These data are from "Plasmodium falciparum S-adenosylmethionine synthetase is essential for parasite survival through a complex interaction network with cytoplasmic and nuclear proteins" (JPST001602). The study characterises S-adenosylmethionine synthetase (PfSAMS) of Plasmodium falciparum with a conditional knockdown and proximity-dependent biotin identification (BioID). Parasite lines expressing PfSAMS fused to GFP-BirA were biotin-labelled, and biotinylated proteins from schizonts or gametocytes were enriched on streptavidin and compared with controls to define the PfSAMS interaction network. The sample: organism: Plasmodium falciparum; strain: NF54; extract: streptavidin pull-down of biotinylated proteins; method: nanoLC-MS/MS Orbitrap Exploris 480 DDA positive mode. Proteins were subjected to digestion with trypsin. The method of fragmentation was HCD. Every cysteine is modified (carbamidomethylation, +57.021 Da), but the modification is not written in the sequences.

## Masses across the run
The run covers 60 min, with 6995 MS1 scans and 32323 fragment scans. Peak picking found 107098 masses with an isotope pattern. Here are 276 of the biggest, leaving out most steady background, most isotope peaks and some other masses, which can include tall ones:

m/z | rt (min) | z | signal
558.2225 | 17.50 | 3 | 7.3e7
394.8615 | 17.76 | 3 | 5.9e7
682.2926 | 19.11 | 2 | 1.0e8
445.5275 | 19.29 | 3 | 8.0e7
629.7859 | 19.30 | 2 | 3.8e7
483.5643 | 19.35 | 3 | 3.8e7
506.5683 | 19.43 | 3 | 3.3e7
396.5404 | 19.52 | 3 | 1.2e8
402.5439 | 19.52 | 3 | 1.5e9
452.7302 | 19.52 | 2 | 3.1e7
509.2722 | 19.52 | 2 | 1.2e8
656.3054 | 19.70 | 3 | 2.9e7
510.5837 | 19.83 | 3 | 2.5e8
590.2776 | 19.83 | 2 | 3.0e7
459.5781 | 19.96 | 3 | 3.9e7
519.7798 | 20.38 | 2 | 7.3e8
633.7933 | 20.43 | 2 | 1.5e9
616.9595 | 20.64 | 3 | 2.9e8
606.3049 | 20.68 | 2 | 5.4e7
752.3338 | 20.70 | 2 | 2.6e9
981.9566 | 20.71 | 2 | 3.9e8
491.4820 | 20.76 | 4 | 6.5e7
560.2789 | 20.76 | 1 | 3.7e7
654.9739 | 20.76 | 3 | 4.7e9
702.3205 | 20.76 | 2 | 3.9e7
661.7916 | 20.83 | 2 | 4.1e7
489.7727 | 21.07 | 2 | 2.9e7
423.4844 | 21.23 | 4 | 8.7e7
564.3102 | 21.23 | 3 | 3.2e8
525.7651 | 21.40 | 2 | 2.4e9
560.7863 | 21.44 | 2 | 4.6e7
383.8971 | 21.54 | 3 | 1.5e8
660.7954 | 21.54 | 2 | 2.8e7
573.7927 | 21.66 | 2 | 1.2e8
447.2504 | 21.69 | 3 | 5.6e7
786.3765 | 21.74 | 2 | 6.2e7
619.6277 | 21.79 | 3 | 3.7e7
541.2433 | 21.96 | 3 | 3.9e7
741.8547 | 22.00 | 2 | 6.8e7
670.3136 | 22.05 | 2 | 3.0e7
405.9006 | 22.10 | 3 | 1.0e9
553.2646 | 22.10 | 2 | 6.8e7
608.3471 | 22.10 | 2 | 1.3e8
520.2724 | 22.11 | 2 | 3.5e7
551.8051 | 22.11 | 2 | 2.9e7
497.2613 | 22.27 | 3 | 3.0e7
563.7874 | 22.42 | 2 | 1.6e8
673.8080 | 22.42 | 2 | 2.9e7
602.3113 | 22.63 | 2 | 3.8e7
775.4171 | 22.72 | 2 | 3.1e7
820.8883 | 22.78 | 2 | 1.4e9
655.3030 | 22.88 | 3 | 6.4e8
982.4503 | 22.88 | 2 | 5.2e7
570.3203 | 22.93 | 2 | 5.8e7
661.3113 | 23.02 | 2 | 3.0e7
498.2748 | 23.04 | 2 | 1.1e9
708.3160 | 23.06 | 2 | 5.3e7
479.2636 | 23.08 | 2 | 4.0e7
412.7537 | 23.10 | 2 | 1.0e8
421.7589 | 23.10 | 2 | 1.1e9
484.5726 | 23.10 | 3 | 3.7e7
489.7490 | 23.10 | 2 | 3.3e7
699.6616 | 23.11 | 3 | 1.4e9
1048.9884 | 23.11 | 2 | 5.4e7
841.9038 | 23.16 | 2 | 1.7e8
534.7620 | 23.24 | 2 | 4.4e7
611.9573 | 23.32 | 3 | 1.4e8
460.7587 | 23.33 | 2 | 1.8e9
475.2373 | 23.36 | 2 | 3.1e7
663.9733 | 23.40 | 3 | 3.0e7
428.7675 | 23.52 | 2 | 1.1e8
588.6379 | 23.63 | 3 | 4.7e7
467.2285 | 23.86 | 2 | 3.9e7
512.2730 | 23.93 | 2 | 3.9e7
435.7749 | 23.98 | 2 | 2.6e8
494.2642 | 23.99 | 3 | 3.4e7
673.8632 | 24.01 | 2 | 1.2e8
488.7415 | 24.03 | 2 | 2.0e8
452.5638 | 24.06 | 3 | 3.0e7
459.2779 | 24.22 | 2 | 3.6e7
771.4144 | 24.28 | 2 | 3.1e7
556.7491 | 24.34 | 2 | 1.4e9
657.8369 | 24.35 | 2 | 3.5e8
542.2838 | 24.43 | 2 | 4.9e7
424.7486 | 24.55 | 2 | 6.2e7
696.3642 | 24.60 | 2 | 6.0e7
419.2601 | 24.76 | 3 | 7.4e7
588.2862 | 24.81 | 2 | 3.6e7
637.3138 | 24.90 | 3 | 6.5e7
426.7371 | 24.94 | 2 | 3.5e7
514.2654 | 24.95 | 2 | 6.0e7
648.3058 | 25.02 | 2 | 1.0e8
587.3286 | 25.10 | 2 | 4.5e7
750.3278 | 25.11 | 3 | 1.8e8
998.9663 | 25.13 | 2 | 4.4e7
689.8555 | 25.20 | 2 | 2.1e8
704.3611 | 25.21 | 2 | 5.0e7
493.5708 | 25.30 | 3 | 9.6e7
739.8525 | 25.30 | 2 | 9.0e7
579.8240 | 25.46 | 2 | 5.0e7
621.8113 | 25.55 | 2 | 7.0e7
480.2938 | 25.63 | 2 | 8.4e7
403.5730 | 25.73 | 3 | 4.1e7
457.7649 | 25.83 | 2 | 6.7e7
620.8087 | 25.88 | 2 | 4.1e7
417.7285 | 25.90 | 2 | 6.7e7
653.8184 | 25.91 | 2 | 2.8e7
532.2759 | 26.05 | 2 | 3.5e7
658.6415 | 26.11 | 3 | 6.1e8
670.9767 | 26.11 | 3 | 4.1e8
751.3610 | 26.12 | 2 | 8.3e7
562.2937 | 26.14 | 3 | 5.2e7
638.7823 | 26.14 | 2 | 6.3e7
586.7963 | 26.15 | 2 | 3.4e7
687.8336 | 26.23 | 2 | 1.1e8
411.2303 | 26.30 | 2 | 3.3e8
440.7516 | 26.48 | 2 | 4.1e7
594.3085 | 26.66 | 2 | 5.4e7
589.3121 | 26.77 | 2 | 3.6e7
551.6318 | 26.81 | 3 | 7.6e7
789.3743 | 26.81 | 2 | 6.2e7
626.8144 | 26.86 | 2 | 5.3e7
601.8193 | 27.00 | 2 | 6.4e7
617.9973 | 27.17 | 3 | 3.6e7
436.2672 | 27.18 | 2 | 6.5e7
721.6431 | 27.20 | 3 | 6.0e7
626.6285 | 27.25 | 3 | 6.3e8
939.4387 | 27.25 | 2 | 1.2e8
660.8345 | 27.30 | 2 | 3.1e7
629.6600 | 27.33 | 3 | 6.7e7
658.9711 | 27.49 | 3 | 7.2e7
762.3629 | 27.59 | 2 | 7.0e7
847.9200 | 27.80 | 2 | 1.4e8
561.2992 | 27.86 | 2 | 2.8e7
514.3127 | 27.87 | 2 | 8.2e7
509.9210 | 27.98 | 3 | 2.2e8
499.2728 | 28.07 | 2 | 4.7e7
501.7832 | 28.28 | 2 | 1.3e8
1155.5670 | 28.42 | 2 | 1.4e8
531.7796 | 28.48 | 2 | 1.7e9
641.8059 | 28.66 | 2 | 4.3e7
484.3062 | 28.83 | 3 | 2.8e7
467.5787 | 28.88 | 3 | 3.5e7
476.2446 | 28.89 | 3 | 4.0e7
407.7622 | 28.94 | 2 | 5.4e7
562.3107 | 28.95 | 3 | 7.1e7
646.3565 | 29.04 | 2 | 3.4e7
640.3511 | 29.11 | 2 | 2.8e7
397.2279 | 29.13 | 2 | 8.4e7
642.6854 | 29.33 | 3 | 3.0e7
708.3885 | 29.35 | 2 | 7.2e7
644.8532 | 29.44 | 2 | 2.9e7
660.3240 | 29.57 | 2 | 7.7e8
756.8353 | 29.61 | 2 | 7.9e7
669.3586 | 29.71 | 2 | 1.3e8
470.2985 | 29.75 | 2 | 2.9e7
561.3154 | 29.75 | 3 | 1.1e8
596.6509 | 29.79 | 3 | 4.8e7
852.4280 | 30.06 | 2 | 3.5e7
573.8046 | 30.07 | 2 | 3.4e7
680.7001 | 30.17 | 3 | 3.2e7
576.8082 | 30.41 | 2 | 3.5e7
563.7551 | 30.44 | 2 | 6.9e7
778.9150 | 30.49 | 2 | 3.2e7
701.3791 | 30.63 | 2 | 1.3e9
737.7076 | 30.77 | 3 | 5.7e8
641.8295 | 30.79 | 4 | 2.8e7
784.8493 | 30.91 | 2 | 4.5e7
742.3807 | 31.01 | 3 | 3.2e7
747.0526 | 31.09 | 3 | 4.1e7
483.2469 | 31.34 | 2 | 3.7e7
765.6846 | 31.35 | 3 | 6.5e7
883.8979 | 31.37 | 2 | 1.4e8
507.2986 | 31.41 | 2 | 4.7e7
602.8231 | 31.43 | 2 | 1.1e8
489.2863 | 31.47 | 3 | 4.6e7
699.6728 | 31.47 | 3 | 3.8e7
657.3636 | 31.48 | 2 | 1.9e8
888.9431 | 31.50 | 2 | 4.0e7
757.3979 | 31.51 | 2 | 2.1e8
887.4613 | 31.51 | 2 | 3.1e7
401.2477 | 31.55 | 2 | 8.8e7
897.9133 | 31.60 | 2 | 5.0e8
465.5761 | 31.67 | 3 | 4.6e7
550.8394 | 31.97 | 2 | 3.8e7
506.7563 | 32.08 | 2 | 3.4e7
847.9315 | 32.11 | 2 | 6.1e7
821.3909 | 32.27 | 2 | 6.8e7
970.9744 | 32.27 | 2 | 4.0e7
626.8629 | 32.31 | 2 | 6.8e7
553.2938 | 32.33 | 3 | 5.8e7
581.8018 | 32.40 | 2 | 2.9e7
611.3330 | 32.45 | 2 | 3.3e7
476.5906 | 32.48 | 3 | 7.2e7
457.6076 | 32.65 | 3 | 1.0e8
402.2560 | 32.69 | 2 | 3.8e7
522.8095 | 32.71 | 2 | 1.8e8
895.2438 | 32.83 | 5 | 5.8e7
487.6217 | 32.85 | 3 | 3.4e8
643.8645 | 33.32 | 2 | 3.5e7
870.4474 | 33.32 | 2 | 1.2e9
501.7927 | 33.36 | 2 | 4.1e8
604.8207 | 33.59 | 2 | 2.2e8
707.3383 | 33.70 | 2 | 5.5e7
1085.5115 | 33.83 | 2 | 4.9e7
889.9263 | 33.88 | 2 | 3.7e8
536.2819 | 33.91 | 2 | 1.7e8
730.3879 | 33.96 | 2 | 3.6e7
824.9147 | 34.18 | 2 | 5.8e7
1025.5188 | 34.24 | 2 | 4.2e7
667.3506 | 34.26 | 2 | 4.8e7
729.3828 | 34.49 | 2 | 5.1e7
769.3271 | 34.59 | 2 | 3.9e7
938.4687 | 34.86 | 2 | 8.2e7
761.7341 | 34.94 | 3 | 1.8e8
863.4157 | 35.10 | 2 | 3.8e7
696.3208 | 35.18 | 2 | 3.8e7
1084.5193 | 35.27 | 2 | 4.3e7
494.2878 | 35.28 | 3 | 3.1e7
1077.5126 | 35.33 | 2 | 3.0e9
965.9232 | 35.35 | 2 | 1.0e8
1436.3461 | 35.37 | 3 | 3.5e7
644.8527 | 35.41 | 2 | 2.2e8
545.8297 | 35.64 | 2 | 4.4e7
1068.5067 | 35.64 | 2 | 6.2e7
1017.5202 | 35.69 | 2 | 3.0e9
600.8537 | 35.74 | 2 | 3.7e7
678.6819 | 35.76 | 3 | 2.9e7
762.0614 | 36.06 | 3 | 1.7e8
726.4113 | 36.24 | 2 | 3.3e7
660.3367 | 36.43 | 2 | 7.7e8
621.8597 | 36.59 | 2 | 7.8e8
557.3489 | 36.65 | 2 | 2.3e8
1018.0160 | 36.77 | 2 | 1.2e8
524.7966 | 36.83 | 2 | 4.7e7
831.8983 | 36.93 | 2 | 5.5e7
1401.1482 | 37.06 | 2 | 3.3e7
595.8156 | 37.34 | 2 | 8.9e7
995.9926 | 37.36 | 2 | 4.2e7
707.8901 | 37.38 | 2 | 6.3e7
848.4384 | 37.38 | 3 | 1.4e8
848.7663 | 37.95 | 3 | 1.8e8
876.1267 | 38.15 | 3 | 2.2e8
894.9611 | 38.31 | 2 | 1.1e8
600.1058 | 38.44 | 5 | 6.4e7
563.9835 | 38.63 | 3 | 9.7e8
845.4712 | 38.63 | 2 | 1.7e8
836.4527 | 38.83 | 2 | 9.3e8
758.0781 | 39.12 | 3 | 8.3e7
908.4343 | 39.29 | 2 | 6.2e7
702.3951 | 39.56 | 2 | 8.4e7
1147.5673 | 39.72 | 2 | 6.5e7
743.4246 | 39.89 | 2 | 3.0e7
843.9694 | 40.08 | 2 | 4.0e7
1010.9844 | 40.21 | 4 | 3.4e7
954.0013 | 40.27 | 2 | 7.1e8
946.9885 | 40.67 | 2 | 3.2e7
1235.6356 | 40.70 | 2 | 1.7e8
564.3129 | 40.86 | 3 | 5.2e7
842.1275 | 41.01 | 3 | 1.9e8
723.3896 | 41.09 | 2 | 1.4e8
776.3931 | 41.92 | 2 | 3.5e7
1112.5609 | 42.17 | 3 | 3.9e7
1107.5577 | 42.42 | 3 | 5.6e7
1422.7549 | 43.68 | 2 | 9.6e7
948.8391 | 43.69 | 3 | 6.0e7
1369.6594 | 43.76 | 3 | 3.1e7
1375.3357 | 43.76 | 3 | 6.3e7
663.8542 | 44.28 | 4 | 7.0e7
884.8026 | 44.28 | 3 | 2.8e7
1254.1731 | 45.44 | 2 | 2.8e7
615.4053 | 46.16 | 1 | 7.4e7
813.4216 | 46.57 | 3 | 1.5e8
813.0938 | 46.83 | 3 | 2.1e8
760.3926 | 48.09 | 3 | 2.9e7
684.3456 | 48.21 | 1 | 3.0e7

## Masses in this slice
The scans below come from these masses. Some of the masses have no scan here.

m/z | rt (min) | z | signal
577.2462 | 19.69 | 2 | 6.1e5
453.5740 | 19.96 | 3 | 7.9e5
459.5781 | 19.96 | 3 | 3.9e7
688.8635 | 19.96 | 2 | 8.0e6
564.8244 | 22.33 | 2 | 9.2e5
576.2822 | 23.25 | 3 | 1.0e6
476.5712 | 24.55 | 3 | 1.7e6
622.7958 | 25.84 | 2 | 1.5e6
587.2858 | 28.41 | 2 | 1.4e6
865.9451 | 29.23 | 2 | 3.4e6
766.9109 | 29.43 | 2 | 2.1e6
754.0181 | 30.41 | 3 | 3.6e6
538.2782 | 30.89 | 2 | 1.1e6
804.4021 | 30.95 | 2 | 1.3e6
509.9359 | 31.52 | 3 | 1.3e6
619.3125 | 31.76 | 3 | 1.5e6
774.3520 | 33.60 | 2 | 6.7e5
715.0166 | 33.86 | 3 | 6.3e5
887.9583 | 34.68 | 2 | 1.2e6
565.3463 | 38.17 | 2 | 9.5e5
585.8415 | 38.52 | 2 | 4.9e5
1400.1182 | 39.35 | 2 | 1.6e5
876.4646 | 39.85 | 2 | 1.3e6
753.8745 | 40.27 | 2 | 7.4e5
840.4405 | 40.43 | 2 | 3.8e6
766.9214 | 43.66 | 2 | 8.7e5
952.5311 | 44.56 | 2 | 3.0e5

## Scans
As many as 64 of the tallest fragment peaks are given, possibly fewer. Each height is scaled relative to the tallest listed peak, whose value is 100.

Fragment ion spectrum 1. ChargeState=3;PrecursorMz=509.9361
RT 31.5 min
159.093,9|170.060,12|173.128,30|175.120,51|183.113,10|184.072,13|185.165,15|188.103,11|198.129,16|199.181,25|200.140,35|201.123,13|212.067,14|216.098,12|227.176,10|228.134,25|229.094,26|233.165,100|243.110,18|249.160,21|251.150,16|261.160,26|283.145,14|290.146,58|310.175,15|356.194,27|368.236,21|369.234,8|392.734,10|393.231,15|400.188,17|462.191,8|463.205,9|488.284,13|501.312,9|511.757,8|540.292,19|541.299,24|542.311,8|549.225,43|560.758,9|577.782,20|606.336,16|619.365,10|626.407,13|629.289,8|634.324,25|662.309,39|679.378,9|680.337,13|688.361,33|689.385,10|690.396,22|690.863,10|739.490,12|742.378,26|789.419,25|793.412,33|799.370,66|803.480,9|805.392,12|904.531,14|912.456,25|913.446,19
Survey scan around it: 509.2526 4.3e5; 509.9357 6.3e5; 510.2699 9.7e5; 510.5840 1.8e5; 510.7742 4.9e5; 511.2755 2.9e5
Best hit: FLLNQLHISGDDR [high]
Marked peaks: 175.120 -> y1, 233.165 -> a2, 261.160 -> b2, 290.146 -> y2, 356.194 -> int. LNQ, 400.188 -> y7^2, 462.191 -> y4, 488.284 -> b4, 511.757 -> y9-H2O^2, 549.225 -> y5, 577.782 -> y10^2, 634.324 -> y11^2, 662.309 -> y6, 690.863 -> y12^2, 799.370 -> y7, 912.456 -> y8

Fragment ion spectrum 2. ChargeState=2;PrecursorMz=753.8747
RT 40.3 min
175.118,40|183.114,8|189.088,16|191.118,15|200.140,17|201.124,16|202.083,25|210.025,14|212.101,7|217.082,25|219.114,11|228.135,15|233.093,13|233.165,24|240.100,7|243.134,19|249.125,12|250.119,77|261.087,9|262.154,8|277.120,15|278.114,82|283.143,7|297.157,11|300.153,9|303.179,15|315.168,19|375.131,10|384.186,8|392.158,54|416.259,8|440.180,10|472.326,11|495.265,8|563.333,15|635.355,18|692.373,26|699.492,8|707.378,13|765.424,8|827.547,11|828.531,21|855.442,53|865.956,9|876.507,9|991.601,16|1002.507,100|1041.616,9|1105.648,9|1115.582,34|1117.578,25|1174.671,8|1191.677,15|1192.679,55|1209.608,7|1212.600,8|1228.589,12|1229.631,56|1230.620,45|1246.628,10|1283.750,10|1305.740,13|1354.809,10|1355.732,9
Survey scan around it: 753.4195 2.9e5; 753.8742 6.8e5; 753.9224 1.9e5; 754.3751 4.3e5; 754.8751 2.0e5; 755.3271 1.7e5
Best hit: NYNIFYEFIQR [high]
Marked peaks: 175.118 -> y1, 200.140 -> int. NI-CO, 228.135 -> int. NI, 249.125 -> int. EF-CO, 250.119 -> a2, 261.087 -> b2-NH3, 277.120 -> int. EF, 278.114 -> b2, 303.179 -> y2, 375.131 -> b3-NH3, 392.158 -> b3, 416.259 -> y3, 440.180 -> int. FYE, 563.333 -> y4, 692.373 -> y5, 855.442 -> y6, 1002.507 -> y7, 1115.582 -> y8, 1212.600 -> y9-NH3, 1229.631 -> y9

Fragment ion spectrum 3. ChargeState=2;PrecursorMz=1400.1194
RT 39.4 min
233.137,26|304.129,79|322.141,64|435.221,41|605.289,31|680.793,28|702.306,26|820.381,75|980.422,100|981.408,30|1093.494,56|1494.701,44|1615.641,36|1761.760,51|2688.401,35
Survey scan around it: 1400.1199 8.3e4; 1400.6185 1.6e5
Best hit: SSFIFNNDLFDNYELCTNNNTEK [fairly high]
Marked peaks: 304.129 -> b3-H2O, 322.141 -> b3, 435.221 -> b4, 605.289 -> y5, 702.306 -> y6-NH3, 820.381 -> y7, 980.422 -> y8, 1093.494 -> y9, 1761.760 -> y14

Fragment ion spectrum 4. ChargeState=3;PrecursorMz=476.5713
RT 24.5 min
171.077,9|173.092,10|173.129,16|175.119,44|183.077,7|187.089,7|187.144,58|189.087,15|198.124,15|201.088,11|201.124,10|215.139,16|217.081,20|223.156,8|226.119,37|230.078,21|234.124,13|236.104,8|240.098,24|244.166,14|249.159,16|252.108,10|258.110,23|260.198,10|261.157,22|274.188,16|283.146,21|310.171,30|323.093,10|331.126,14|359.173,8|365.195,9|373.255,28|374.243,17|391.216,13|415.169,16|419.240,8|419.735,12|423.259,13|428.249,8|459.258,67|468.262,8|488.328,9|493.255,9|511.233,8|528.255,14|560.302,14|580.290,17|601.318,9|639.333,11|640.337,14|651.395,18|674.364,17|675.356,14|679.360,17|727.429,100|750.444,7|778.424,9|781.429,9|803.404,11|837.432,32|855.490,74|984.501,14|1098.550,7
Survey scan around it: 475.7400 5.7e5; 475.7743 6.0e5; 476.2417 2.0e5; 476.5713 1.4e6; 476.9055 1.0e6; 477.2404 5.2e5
Best hit: ITDNFYNHIYK [high]
Marked peaks: 187.144 -> a2, 215.139 -> b2, 310.171 -> y2, 423.259 -> y3, 674.364 -> y5, 837.432 -> y6, 984.501 -> y7, 1098.550 -> y8

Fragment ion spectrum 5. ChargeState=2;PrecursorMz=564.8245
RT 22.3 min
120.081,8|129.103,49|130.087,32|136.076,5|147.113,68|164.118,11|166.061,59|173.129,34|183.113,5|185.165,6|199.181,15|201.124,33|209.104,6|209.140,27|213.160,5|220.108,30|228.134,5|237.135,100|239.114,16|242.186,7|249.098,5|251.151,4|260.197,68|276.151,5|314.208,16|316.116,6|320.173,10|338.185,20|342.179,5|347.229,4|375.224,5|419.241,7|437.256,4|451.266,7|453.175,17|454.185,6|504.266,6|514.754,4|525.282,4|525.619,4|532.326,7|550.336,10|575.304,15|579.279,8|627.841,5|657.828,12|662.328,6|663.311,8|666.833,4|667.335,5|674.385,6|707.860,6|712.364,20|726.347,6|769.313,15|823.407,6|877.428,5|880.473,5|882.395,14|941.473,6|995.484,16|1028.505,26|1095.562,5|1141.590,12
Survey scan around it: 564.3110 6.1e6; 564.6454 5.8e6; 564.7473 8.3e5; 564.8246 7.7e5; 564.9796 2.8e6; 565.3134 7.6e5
Best hit: INNLNNVSIK [high]
Marked peaks: 129.103 -> y1-H2O, 130.087 -> y1-NH3, 147.113 -> y1, 228.134 -> b2, 242.186 -> y2-H2O, 260.197 -> y2, 342.179 -> b3, 347.229 -> y3, 437.256 -> b4-H2O, 674.385 -> y6
Probable co-eluting peptide: VHTVLISTQHAEDIK [z=3] - 237.135 -> b2, 338.185 -> b3, 375.224 -> y3, 504.266 -> y4, 550.336 -> b5, 575.304 -> y5, 712.364 -> y6, 941.473 -> y8, 1028.505 -> y9, 1141.590 -> y10

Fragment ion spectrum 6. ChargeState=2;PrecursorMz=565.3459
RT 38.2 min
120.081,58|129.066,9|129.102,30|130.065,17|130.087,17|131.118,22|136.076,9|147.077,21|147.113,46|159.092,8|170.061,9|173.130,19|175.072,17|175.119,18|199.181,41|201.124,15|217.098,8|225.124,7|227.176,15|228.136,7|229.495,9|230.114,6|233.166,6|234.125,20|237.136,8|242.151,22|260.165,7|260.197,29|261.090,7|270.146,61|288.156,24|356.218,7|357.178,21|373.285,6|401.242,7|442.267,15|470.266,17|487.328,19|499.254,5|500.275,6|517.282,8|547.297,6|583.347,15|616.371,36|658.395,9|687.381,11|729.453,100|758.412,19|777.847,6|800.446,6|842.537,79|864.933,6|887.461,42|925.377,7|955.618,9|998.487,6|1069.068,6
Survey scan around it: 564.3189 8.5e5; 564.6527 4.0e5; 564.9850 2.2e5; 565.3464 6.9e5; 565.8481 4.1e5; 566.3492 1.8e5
Best hit: SSIILENLLK [high]
Marked peaks: 129.102 -> y1-H2O, 130.087 -> y1-NH3, 147.077 -> a2, 147.113 -> y1, 173.130 -> int. SI-CO, 175.072 -> b2, 199.181 -> int. II-CO, 201.124 -> int. SI, 227.176 -> int. II, 228.136 -> int. NL, 260.165 -> a3, 260.197 -> y2, 270.146 -> b3-H2O, 288.156 -> b3, 356.218 -> int. ILE, 357.178 -> int. LEN, 373.285 -> y3, 401.242 -> b4, 470.266 -> int. ILEN, 487.328 -> y4, 616.371 -> y5, 729.453 -> y6, 842.537 -> y7, 955.618 -> y8

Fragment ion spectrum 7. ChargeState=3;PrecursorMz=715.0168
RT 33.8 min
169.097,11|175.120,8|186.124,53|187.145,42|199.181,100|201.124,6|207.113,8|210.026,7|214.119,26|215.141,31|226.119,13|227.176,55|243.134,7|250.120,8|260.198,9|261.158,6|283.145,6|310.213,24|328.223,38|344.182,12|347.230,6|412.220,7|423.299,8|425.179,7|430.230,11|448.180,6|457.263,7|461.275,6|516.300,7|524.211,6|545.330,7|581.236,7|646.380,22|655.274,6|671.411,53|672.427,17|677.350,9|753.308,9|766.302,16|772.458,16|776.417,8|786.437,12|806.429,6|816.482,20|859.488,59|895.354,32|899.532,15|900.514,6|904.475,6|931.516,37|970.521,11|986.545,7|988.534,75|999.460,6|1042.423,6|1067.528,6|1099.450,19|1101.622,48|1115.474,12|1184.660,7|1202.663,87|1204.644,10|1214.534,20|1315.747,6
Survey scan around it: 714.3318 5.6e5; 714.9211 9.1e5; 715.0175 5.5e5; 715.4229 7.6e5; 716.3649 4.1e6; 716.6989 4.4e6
Best hit: HEQEGGQEFGIDGITGDIIK [high]
Marked peaks: 187.145 -> y3^2, 260.198 -> y2, 448.180 -> b8^2, 524.211 -> b4, 545.330 -> y5, 581.236 -> b5, 646.380 -> y6, 655.274 -> b12-H2O^2, 766.302 -> b7, 816.482 -> y8, 895.354 -> b8, 931.516 -> y9, 1042.423 -> b9, 1099.450 -> b10, 1101.622 -> y11
Probable co-eluting peptide: IITLESTPLNSIK [z=2] - 227.176 -> b2, 328.223 -> b3, 347.230 -> y3, 461.275 -> y4, 671.411 -> y6, 772.458 -> y7, 859.488 -> y8, 988.534 -> y9, 1202.663 -> y11, 1315.747 -> y12

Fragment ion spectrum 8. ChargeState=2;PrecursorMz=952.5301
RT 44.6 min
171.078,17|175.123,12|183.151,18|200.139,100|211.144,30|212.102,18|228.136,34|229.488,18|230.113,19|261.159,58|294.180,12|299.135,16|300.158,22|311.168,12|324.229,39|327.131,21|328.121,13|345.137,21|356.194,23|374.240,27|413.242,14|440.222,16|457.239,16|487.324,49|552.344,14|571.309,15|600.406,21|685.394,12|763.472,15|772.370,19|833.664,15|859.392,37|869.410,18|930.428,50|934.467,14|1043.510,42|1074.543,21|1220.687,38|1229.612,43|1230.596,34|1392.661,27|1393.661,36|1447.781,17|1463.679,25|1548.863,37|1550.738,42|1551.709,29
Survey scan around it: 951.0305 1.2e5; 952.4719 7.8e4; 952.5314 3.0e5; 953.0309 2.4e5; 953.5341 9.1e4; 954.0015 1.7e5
Best hit: NIQTNITNELYILINK [high]
Marked peaks: 200.139 -> a2, 228.136 -> b2, 261.159 -> y2, 356.194 -> b3, 374.240 -> y3, 440.222 -> b4-NH3, 457.239 -> b4, 487.324 -> y4, 600.406 -> y5, 763.472 -> y6, 1220.687 -> y10, 1548.863 -> y13

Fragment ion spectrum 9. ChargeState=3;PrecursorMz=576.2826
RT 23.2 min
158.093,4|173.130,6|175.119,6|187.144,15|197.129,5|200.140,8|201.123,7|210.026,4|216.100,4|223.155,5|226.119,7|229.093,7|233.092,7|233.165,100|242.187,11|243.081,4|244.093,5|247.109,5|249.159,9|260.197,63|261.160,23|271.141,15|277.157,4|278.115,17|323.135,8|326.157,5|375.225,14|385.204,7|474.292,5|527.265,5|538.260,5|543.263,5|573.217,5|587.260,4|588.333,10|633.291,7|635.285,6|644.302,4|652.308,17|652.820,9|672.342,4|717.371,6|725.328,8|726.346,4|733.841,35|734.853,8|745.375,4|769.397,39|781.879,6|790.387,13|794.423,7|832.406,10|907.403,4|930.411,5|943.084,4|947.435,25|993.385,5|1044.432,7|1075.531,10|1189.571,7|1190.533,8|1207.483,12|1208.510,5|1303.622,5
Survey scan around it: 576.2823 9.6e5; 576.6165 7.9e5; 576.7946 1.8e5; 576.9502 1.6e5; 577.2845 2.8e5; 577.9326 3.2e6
Best hit: FLYNNKDDENVDIK [high]
Marked peaks: 216.100 -> int. EN-CO, 229.093 -> int. NN, 233.165 -> a2, 242.187 -> y2-H2O, 244.093 -> int. EN, 249.159 -> int. LY-CO, 260.197 -> y2, 261.160 -> b2, 277.157 -> int. LY, 278.115 -> int. YN, 375.225 -> y3, 474.292 -> y4, 538.260 -> b4, 588.333 -> y5, 635.285 -> b5-NH3, 652.308 -> b5, 717.371 -> y6, 725.328 -> b12-H2O^2, 733.841 -> y12^2, 781.879 -> y13-NH3^2, 790.387 -> y13^2, 832.406 -> y7, 930.411 -> y8-NH3, 947.435 -> y8, 1075.531 -> y9, 1189.571 -> y10, 1303.622 -> y11

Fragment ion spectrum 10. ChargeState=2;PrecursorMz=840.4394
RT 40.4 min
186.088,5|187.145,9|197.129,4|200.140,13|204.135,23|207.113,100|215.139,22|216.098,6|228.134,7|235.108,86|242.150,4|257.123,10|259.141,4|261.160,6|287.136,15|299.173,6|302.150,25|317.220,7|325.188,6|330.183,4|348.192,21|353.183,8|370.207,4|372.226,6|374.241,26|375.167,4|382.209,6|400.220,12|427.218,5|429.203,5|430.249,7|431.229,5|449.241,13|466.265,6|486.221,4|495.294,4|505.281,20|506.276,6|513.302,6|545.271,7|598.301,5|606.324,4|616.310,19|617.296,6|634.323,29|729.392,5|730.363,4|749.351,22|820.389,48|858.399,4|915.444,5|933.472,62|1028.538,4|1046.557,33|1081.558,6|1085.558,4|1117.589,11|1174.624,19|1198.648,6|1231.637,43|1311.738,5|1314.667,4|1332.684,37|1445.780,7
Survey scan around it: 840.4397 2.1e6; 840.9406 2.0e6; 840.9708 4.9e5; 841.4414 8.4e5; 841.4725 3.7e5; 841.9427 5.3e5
Best hit: SFLTGGAILADEMGLGK [high]
Marked peaks: 186.088 -> int. GGA, 187.145 -> int. LT-CO, 197.129 -> int. LT-H2O, 204.135 -> y2, 207.113 -> a2, 215.139 -> int. LT, 216.098 -> int. TGG, 228.134 -> int. GLG, 235.108 -> b2, 242.150 -> int. GAI, 261.160 -> int. FL, 287.136 -> int. TGGA, 299.173 -> int. GGAI, 317.220 -> y3, 330.183 -> b3-H2O, 348.192 -> b3, 374.241 -> y4, 431.229 -> b4-H2O, 449.241 -> b4, 505.281 -> y5, 545.271 -> b6-H2O, 606.324 -> a7, 617.296 -> y6-NH3, 634.323 -> b7, 729.392 -> b8-H2O, 749.351 -> y7, 820.389 -> y8, 933.472 -> y9, 1028.538 -> b11-H2O, 1046.557 -> b11, 1117.589 -> y11, 1174.624 -> y12, 1231.637 -> y13, 1314.667 -> y14-H2O, 1332.684 -> y14, 1445.780 -> y15

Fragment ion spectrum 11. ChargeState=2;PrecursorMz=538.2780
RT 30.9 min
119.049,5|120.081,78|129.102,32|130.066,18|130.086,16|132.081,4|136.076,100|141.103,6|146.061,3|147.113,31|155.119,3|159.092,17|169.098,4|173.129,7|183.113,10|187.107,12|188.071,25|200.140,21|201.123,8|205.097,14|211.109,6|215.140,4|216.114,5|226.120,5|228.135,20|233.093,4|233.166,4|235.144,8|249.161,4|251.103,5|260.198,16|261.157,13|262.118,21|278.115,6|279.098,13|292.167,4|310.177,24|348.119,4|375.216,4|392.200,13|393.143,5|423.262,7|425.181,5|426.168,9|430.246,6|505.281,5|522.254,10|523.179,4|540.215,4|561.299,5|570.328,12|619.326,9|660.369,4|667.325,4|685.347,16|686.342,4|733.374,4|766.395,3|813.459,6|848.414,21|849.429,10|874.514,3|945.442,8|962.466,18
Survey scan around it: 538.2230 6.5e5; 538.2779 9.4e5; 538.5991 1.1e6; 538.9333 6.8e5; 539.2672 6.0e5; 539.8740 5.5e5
Best hit: INYDFLYK [high]
Marked peaks: 120.081 -> immonium F, 129.102 -> y1-H2O, 130.086 -> y1-NH3, 136.076 -> immonium Y, 147.113 -> y1, 200.140 -> a2, 211.109 -> b2-NH3, 228.135 -> b2, 251.103 -> int. YD-CO, 278.115 -> int. NY, 279.098 -> int. YD, 292.167 -> y2-H2O, 310.177 -> y2, 393.143 -> int. NYD, 423.262 -> y3, 426.168 -> int. YDF, 570.328 -> y4, 848.414 -> y6, 945.442 -> y7-NH3, 962.466 -> y7

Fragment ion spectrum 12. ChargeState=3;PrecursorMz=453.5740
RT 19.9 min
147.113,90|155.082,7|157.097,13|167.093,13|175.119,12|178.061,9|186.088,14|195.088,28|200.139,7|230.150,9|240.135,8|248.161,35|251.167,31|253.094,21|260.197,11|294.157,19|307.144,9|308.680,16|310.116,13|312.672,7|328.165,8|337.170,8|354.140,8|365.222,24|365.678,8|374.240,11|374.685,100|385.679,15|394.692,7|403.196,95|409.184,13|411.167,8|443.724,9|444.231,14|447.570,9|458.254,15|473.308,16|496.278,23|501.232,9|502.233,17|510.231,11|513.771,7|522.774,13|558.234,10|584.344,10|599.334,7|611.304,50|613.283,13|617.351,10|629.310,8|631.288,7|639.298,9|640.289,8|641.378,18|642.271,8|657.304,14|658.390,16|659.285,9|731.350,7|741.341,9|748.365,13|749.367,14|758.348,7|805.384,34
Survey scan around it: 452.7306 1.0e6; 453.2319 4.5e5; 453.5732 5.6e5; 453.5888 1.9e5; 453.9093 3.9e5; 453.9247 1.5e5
Best hit: QKFDE(-h2o)AGQVNLK [low]; alternatively QKFD(-h2o)EAGQVNLK [very low]
The site of the modification is ambiguous.
Marked peaks (best match): 147.113 -> y1, 240.135 -> b2-NH3, 260.197 -> y2, 374.240 -> y3, 447.570 -> p-H2O^3, 473.308 -> y4, 502.233 -> b4-NH3, 584.344 -> y5-NH3, 658.390 -> y6, 758.348 -> b7

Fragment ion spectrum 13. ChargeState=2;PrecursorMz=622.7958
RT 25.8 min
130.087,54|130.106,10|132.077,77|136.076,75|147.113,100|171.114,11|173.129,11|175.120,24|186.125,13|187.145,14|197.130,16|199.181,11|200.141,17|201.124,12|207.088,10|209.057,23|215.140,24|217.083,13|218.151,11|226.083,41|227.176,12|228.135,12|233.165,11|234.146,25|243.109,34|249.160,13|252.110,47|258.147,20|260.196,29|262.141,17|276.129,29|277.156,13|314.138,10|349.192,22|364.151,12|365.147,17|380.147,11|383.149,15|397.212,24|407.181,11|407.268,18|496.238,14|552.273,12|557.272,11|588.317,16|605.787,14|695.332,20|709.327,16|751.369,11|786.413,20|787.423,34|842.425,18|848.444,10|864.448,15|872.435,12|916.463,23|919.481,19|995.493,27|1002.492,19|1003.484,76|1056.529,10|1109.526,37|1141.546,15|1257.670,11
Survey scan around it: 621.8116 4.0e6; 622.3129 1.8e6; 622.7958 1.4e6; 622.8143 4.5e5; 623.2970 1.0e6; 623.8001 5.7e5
Best hit: NQSEYSEFLK [high]
Marked peaks: 130.087 -> y1-NH3, 136.076 -> immonium Y, 147.113 -> y1, 226.083 -> b2-NH3, 243.109 -> b2, 260.196 -> y2, 364.151 -> int. SEF, 380.147 -> int. SEY, 407.268 -> y3, 786.413 -> y6, 1002.492 -> y8

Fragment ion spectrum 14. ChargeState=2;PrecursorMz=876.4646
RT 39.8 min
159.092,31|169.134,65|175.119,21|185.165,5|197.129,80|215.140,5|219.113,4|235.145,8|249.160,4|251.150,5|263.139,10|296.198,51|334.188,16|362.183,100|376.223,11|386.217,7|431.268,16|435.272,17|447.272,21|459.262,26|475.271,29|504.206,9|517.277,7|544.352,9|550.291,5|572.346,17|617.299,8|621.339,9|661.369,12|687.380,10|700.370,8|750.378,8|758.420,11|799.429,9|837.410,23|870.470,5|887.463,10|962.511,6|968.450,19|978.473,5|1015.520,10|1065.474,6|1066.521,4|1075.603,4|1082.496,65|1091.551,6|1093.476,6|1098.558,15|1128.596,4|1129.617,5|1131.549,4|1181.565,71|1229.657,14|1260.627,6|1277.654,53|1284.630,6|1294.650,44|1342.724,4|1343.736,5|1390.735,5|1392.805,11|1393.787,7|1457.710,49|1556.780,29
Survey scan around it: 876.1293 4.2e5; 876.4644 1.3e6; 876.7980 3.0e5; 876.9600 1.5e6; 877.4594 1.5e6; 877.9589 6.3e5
Best hit: (pyro)-QLHLPYNEIWTNIK [fairly high]
Marked peaks: 159.092 -> immonium W, 197.129 -> a2, 334.188 -> a3, 362.183 -> b3, 447.272 -> a4, 475.271 -> b4, 617.299 -> int. PYNEI, 661.369 -> y5, 978.473 -> b8, 1091.551 -> b9, 1260.627 -> b10-NH3, 1277.654 -> b10, 1390.735 -> y11
Probable co-eluting peptide: RVEESVVNQGWITLQEAGINLDR [z=3] - 175.119 -> y1, 517.277 -> y4, 687.380 -> y6, 758.420 -> y7, 799.429 -> b7, 887.463 -> y8, 1015.520 -> y9, 1098.558 -> b10, 1229.657 -> y11, 1284.630 -> b11

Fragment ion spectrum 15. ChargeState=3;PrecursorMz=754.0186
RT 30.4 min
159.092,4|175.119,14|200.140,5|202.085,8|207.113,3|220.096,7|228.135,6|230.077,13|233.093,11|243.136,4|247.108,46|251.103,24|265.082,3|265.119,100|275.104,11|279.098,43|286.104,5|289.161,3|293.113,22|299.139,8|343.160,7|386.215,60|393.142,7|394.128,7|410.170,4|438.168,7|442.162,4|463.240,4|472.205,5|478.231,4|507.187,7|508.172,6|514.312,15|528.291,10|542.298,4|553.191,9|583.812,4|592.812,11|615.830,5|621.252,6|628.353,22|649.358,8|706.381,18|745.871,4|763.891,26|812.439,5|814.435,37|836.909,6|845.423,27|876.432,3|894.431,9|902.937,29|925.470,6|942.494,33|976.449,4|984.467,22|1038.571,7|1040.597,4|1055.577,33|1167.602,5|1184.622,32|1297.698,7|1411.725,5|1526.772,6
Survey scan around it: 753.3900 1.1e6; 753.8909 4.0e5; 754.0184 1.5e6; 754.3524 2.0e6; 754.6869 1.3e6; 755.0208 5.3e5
Best hit: EYYDYDNLELQWNKPNR [high]
Marked peaks: 159.092 -> immonium W, 175.119 -> y1, 200.140 -> int. NL-CO, 228.135 -> int. NL, 230.077 -> int. DN, 243.136 -> int. LE, 251.103 -> int. YD-CO, 265.119 -> a2, 275.104 -> b2-H2O, 279.098 -> int. YD, 289.161 -> y2, 293.113 -> b2, 343.160 -> int. DNL, 386.215 -> y3, 393.142 -> int. YDN, 394.128 -> int. DYD, 438.168 -> b3-H2O, 442.162 -> int. YYD, 463.240 -> y7-NH3^2, 472.205 -> int. DNLE, 508.172 -> int. DYDN, 514.312 -> y4, 528.291 -> y8^2, 553.191 -> b4-H2O, 583.812 -> y9-H2O^2, 592.812 -> y9^2, 628.353 -> y5, 649.358 -> y10^2, 706.381 -> y11^2, 763.891 -> y12^2, 814.435 -> y6, 836.909 -> y13-NH3^2, 845.423 -> y13^2, 894.431 -> y14-NH3^2, 902.937 -> y14^2, 925.470 -> y7-NH3, 942.494 -> y7, 984.467 -> y15^2, 1055.577 -> y8, 1167.602 -> y9-NH3, 1184.622 -> y9, 1297.698 -> y10, 1526.772 -> y12

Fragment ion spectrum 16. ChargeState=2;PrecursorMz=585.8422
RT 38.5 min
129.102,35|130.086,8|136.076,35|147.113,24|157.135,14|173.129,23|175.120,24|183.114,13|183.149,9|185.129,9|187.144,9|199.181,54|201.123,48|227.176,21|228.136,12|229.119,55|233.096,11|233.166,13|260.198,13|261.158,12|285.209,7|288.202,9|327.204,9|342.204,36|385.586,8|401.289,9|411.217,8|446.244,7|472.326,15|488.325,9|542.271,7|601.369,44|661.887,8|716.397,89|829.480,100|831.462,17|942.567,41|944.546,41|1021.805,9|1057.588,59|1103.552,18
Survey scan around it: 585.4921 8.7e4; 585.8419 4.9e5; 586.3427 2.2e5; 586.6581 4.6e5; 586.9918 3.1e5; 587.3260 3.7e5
Best hit: IDILDEALLR [medium]; alternatively IDLIDEALLR [very low]
Leucine and isoleucine cannot be told apart here.
Marked peaks (best match): 157.135 -> int. AL-CO, 175.120 -> y1, 185.129 -> int. AL, 199.181 -> int. IL-CO, 201.123 -> a2, 227.176 -> int. IL, 229.119 -> b2, 288.202 -> y2, 342.204 -> b3, 401.289 -> y3, 472.326 -> y4, 601.369 -> y5, 716.397 -> y6, 829.480 -> y7, 942.567 -> y8, 1057.588 -> y9

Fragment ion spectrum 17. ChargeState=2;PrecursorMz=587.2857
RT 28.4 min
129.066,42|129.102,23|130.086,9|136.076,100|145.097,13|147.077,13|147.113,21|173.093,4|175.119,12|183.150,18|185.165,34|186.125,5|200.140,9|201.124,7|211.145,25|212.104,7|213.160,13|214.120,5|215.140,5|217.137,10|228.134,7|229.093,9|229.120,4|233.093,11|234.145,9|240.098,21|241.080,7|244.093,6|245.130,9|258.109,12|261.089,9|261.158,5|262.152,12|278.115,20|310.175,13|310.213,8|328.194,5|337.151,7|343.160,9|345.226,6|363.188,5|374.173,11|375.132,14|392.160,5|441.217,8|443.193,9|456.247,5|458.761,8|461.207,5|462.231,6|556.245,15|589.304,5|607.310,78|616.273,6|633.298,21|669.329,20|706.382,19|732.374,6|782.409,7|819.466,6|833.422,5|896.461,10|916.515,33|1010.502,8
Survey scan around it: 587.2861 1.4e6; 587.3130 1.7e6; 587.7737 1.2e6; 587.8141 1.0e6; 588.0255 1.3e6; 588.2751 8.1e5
Best hit: no confident match

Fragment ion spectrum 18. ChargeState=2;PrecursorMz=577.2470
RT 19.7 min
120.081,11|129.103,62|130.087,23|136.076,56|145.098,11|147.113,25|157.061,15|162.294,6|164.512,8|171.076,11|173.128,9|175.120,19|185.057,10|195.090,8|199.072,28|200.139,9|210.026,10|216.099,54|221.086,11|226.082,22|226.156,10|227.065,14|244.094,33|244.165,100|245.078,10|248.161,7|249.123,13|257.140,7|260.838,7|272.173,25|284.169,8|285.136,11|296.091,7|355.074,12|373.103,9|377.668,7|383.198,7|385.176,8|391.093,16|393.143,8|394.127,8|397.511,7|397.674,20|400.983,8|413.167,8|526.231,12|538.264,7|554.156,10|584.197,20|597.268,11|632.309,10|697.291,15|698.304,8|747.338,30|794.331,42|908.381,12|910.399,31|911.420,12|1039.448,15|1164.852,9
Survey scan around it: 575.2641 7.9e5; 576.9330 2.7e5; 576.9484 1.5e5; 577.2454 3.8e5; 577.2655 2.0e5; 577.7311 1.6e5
Best hit: NEYDDCIPK [high]
Marked peaks: 129.103 -> y1-H2O, 130.087 -> y1-NH3, 136.076 -> immonium Y, 147.113 -> y1, 216.099 -> a2, 226.082 -> b2-H2O, 226.156 -> y2-H2O, 227.065 -> b2-NH3, 244.094 -> b2, 244.165 -> y2, 391.093 -> int. DDC, 394.127 -> int. YDD, 554.156 -> int. YDDC, 632.309 -> y5, 747.338 -> y6, 910.399 -> y7, 1039.448 -> y8

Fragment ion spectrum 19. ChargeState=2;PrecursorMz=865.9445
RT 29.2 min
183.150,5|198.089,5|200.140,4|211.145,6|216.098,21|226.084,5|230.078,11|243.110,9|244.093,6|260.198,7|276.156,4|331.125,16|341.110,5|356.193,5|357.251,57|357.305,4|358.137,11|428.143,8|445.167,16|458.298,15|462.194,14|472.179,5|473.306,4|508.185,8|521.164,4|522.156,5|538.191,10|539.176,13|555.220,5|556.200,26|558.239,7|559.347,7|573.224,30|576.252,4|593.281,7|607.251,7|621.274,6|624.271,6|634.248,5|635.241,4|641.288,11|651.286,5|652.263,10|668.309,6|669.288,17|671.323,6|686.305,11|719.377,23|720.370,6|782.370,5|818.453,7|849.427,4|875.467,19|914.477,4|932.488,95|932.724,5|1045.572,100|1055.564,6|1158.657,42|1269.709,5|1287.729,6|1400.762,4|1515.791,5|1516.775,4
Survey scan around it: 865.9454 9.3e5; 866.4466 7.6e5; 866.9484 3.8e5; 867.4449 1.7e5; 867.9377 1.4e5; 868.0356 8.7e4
Best hit: TNDNQILGGVCTTPLK [high]
Marked peaks: 183.150 -> int. PL-CO, 198.089 -> b2-H2O, 211.145 -> int. PL, 216.098 -> b2, 230.078 -> int. ND, 243.110 -> int. NQ, 260.198 -> y2, 331.125 -> b3, 356.193 -> int. NQI, 357.251 -> y3, 358.137 -> int. DNQ, 428.143 -> b4-NH3, 445.167 -> b4, 458.298 -> y4, 472.179 -> int. NDNQ, 555.220 -> b5-H2O, 556.200 -> b5-NH3, 559.347 -> y5, 573.224 -> b5, 669.288 -> b6-NH3, 686.305 -> b6, 719.377 -> y6, 782.370 -> b7-NH3, 818.453 -> y7, 875.467 -> y8, 914.477 -> y9-H2O, 932.488 -> y9, 1045.572 -> y10, 1158.657 -> y11, 1400.762 -> y13, 1515.791 -> y14

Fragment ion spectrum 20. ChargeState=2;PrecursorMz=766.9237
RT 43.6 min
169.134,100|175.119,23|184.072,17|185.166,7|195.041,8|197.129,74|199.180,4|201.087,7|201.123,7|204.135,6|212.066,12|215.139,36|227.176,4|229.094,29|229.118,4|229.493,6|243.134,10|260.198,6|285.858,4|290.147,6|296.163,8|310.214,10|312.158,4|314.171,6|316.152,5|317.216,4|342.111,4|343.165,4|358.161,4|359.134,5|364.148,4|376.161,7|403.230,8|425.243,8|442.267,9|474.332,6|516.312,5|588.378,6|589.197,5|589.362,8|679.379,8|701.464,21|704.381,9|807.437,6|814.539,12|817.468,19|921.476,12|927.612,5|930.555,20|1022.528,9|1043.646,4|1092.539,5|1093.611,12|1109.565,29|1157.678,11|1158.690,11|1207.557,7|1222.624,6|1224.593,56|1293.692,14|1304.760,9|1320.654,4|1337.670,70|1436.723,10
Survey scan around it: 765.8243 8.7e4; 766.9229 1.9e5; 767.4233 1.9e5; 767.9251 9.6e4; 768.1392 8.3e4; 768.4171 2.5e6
Best hit: NNFDDLIINTLIK [high]
Marked peaks: 212.066 -> b2-NH3, 229.094 -> b2, 260.198 -> y2, 359.134 -> b3-NH3, 376.161 -> b3, 474.332 -> y4, 588.378 -> y5, 589.197 -> b5-NH3, 701.464 -> y6, 814.539 -> y7, 927.612 -> y8, 1157.678 -> y10, 1158.690 -> y10 M+1, 1304.760 -> y11

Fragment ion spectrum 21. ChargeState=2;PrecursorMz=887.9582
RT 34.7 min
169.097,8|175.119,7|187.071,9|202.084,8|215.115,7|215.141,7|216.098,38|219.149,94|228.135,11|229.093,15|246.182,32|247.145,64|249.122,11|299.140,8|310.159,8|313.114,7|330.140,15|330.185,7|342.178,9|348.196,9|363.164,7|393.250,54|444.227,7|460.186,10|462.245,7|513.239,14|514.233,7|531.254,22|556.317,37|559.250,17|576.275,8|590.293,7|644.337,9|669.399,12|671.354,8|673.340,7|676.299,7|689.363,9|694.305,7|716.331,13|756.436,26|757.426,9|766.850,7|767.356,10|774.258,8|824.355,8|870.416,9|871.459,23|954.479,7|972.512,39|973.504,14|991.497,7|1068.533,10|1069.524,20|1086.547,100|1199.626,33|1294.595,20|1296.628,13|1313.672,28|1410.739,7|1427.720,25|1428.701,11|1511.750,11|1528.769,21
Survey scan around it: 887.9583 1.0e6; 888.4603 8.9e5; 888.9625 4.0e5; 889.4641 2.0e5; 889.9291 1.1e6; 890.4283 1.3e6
Best hit: VFTNNLNTDSLYFVK [high]
Marked peaks: 216.098 -> int. TN, 219.149 -> a2, 228.135 -> int. NL, 229.093 -> int. NN, 246.182 -> y2, 247.145 -> b2, 249.122 -> int. FT, 330.140 -> int. TNN, 330.185 -> b3-H2O, 342.178 -> int. NNL, 348.196 -> b3, 363.164 -> int. FTN, 393.250 -> y3, 444.227 -> b4-H2O, 556.317 -> y4, 559.250 -> b5-NH3, 576.275 -> b5, 669.399 -> y5, 671.354 -> b6-H2O, 689.363 -> b6, 756.436 -> y6, 871.459 -> y7, 972.512 -> y8, 1068.533 -> y9-H2O, 1069.524 -> y9-NH3, 1086.547 -> y9, 1199.626 -> y10, 1313.672 -> y11, 1427.720 -> y12, 1511.750 -> y13-NH3, 1528.769 -> y13

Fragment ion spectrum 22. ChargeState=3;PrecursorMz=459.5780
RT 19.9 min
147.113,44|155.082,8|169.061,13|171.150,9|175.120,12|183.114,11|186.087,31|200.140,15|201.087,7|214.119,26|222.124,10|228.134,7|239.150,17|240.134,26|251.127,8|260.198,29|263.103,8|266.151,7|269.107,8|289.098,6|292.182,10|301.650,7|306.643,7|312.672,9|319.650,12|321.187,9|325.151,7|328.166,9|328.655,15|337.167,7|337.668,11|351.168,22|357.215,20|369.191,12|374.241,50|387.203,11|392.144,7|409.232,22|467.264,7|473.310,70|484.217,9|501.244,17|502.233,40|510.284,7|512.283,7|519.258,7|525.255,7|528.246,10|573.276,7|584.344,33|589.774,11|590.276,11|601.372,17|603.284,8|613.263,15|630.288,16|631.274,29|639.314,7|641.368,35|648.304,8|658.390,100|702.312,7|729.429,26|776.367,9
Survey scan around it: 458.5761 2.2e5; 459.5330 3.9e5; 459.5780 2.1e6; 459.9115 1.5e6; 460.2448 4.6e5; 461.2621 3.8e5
Best hit: QKFDEAGQVNLK [high]
Marked peaks: 147.113 -> y1, 186.087 -> int. GQ, 200.140 -> int. QV-CO, 201.087 -> int. EA, 214.119 -> int. VN, 228.134 -> int. QV, 239.150 -> b2-H2O, 240.134 -> b2-NH3, 251.127 -> b4-H2O^2, 260.198 -> y2, 263.103 -> int. FD, 321.187 -> y6-NH3^2, 351.168 -> b6-H2O^2, 357.215 -> y3-NH3, 374.241 -> y3, 387.203 -> b3-NH3, 392.144 -> int. FDE, 473.310 -> y4, 501.244 -> b4-H2O, 502.233 -> b4-NH3, 519.258 -> b4, 584.344 -> y5-NH3, 601.372 -> y5, 630.288 -> b5-H2O, 631.274 -> b5-NH3, 641.368 -> y6-NH3, 648.304 -> b5, 658.390 -> y6, 702.312 -> b6-NH3, 729.429 -> y7, 776.367 -> b7

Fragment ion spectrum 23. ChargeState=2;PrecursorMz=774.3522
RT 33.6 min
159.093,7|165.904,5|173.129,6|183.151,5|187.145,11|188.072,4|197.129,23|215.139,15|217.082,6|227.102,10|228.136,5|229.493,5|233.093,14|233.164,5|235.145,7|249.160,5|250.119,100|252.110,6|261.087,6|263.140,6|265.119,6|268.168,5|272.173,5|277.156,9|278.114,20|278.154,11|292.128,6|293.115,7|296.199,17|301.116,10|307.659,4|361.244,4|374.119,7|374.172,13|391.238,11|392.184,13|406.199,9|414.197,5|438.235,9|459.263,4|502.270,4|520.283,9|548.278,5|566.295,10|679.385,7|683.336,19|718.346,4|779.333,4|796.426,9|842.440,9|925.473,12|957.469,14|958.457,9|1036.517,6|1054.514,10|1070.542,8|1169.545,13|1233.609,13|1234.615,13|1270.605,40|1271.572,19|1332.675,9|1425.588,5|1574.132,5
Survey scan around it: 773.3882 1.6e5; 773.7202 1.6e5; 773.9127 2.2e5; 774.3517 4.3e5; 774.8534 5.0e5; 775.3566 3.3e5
Best hit: NYTDEELYELMK [high]
Marked peaks: 250.119 -> a2, 261.087 -> b2-NH3, 278.114 -> b2, 278.154 -> y2, 374.119 -> int. DEE, 374.172 -> int. ELM, 391.238 -> y3, 406.199 -> int. ELY, 502.270 -> y4-H2O, 520.283 -> y4, 683.336 -> y5, 796.426 -> y6, 925.473 -> y7, 1036.517 -> y8-H2O, 1054.514 -> y8, 1169.545 -> y9, 1270.605 -> y10

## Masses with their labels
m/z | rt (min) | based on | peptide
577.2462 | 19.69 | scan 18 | NEYDDCIPK
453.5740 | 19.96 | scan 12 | QKFDE(-h2o)AGQVNLK (site uncertain)
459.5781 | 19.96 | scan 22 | QKFDEAGQVNLK
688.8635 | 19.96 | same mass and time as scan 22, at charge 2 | QKFDEAGQVNLK
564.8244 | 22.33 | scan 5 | INNLNNVSIK
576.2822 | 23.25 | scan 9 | FLYNNKDDENVDIK
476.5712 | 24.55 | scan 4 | ITDNFYNHIYK
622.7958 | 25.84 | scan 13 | NQSEYSEFLK
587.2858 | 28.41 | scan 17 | not assigned
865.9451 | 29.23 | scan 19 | TNDNQILGGVCTTPLK
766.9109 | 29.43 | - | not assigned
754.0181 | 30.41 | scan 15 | EYYDYDNLELQWNKPNR
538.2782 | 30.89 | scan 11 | INYDFLYK
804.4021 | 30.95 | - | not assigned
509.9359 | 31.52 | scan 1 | FLLNQLHISGDDR
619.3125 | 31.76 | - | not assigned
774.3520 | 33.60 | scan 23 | NYTDEELYELMK
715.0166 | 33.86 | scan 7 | HEQEGGQEFGIDGITGDIIK
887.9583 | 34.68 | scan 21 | VFTNNLNTDSLYFVK
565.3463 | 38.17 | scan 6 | SSIILENLLK
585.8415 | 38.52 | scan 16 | IDILDEALLR (I or L uncertain)
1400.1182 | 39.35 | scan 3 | SSFIFNNDLFDNYELCTNNNTEK
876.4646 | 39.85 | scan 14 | (pyro)-QLHLPYNEIWTNIK
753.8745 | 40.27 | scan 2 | NYNIFYEFIQR
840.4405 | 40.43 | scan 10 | SFLTGGAILADEMGLGK
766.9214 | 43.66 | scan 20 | NNFDDLIINTLIK
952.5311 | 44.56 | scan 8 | NIQTNITNELYILINK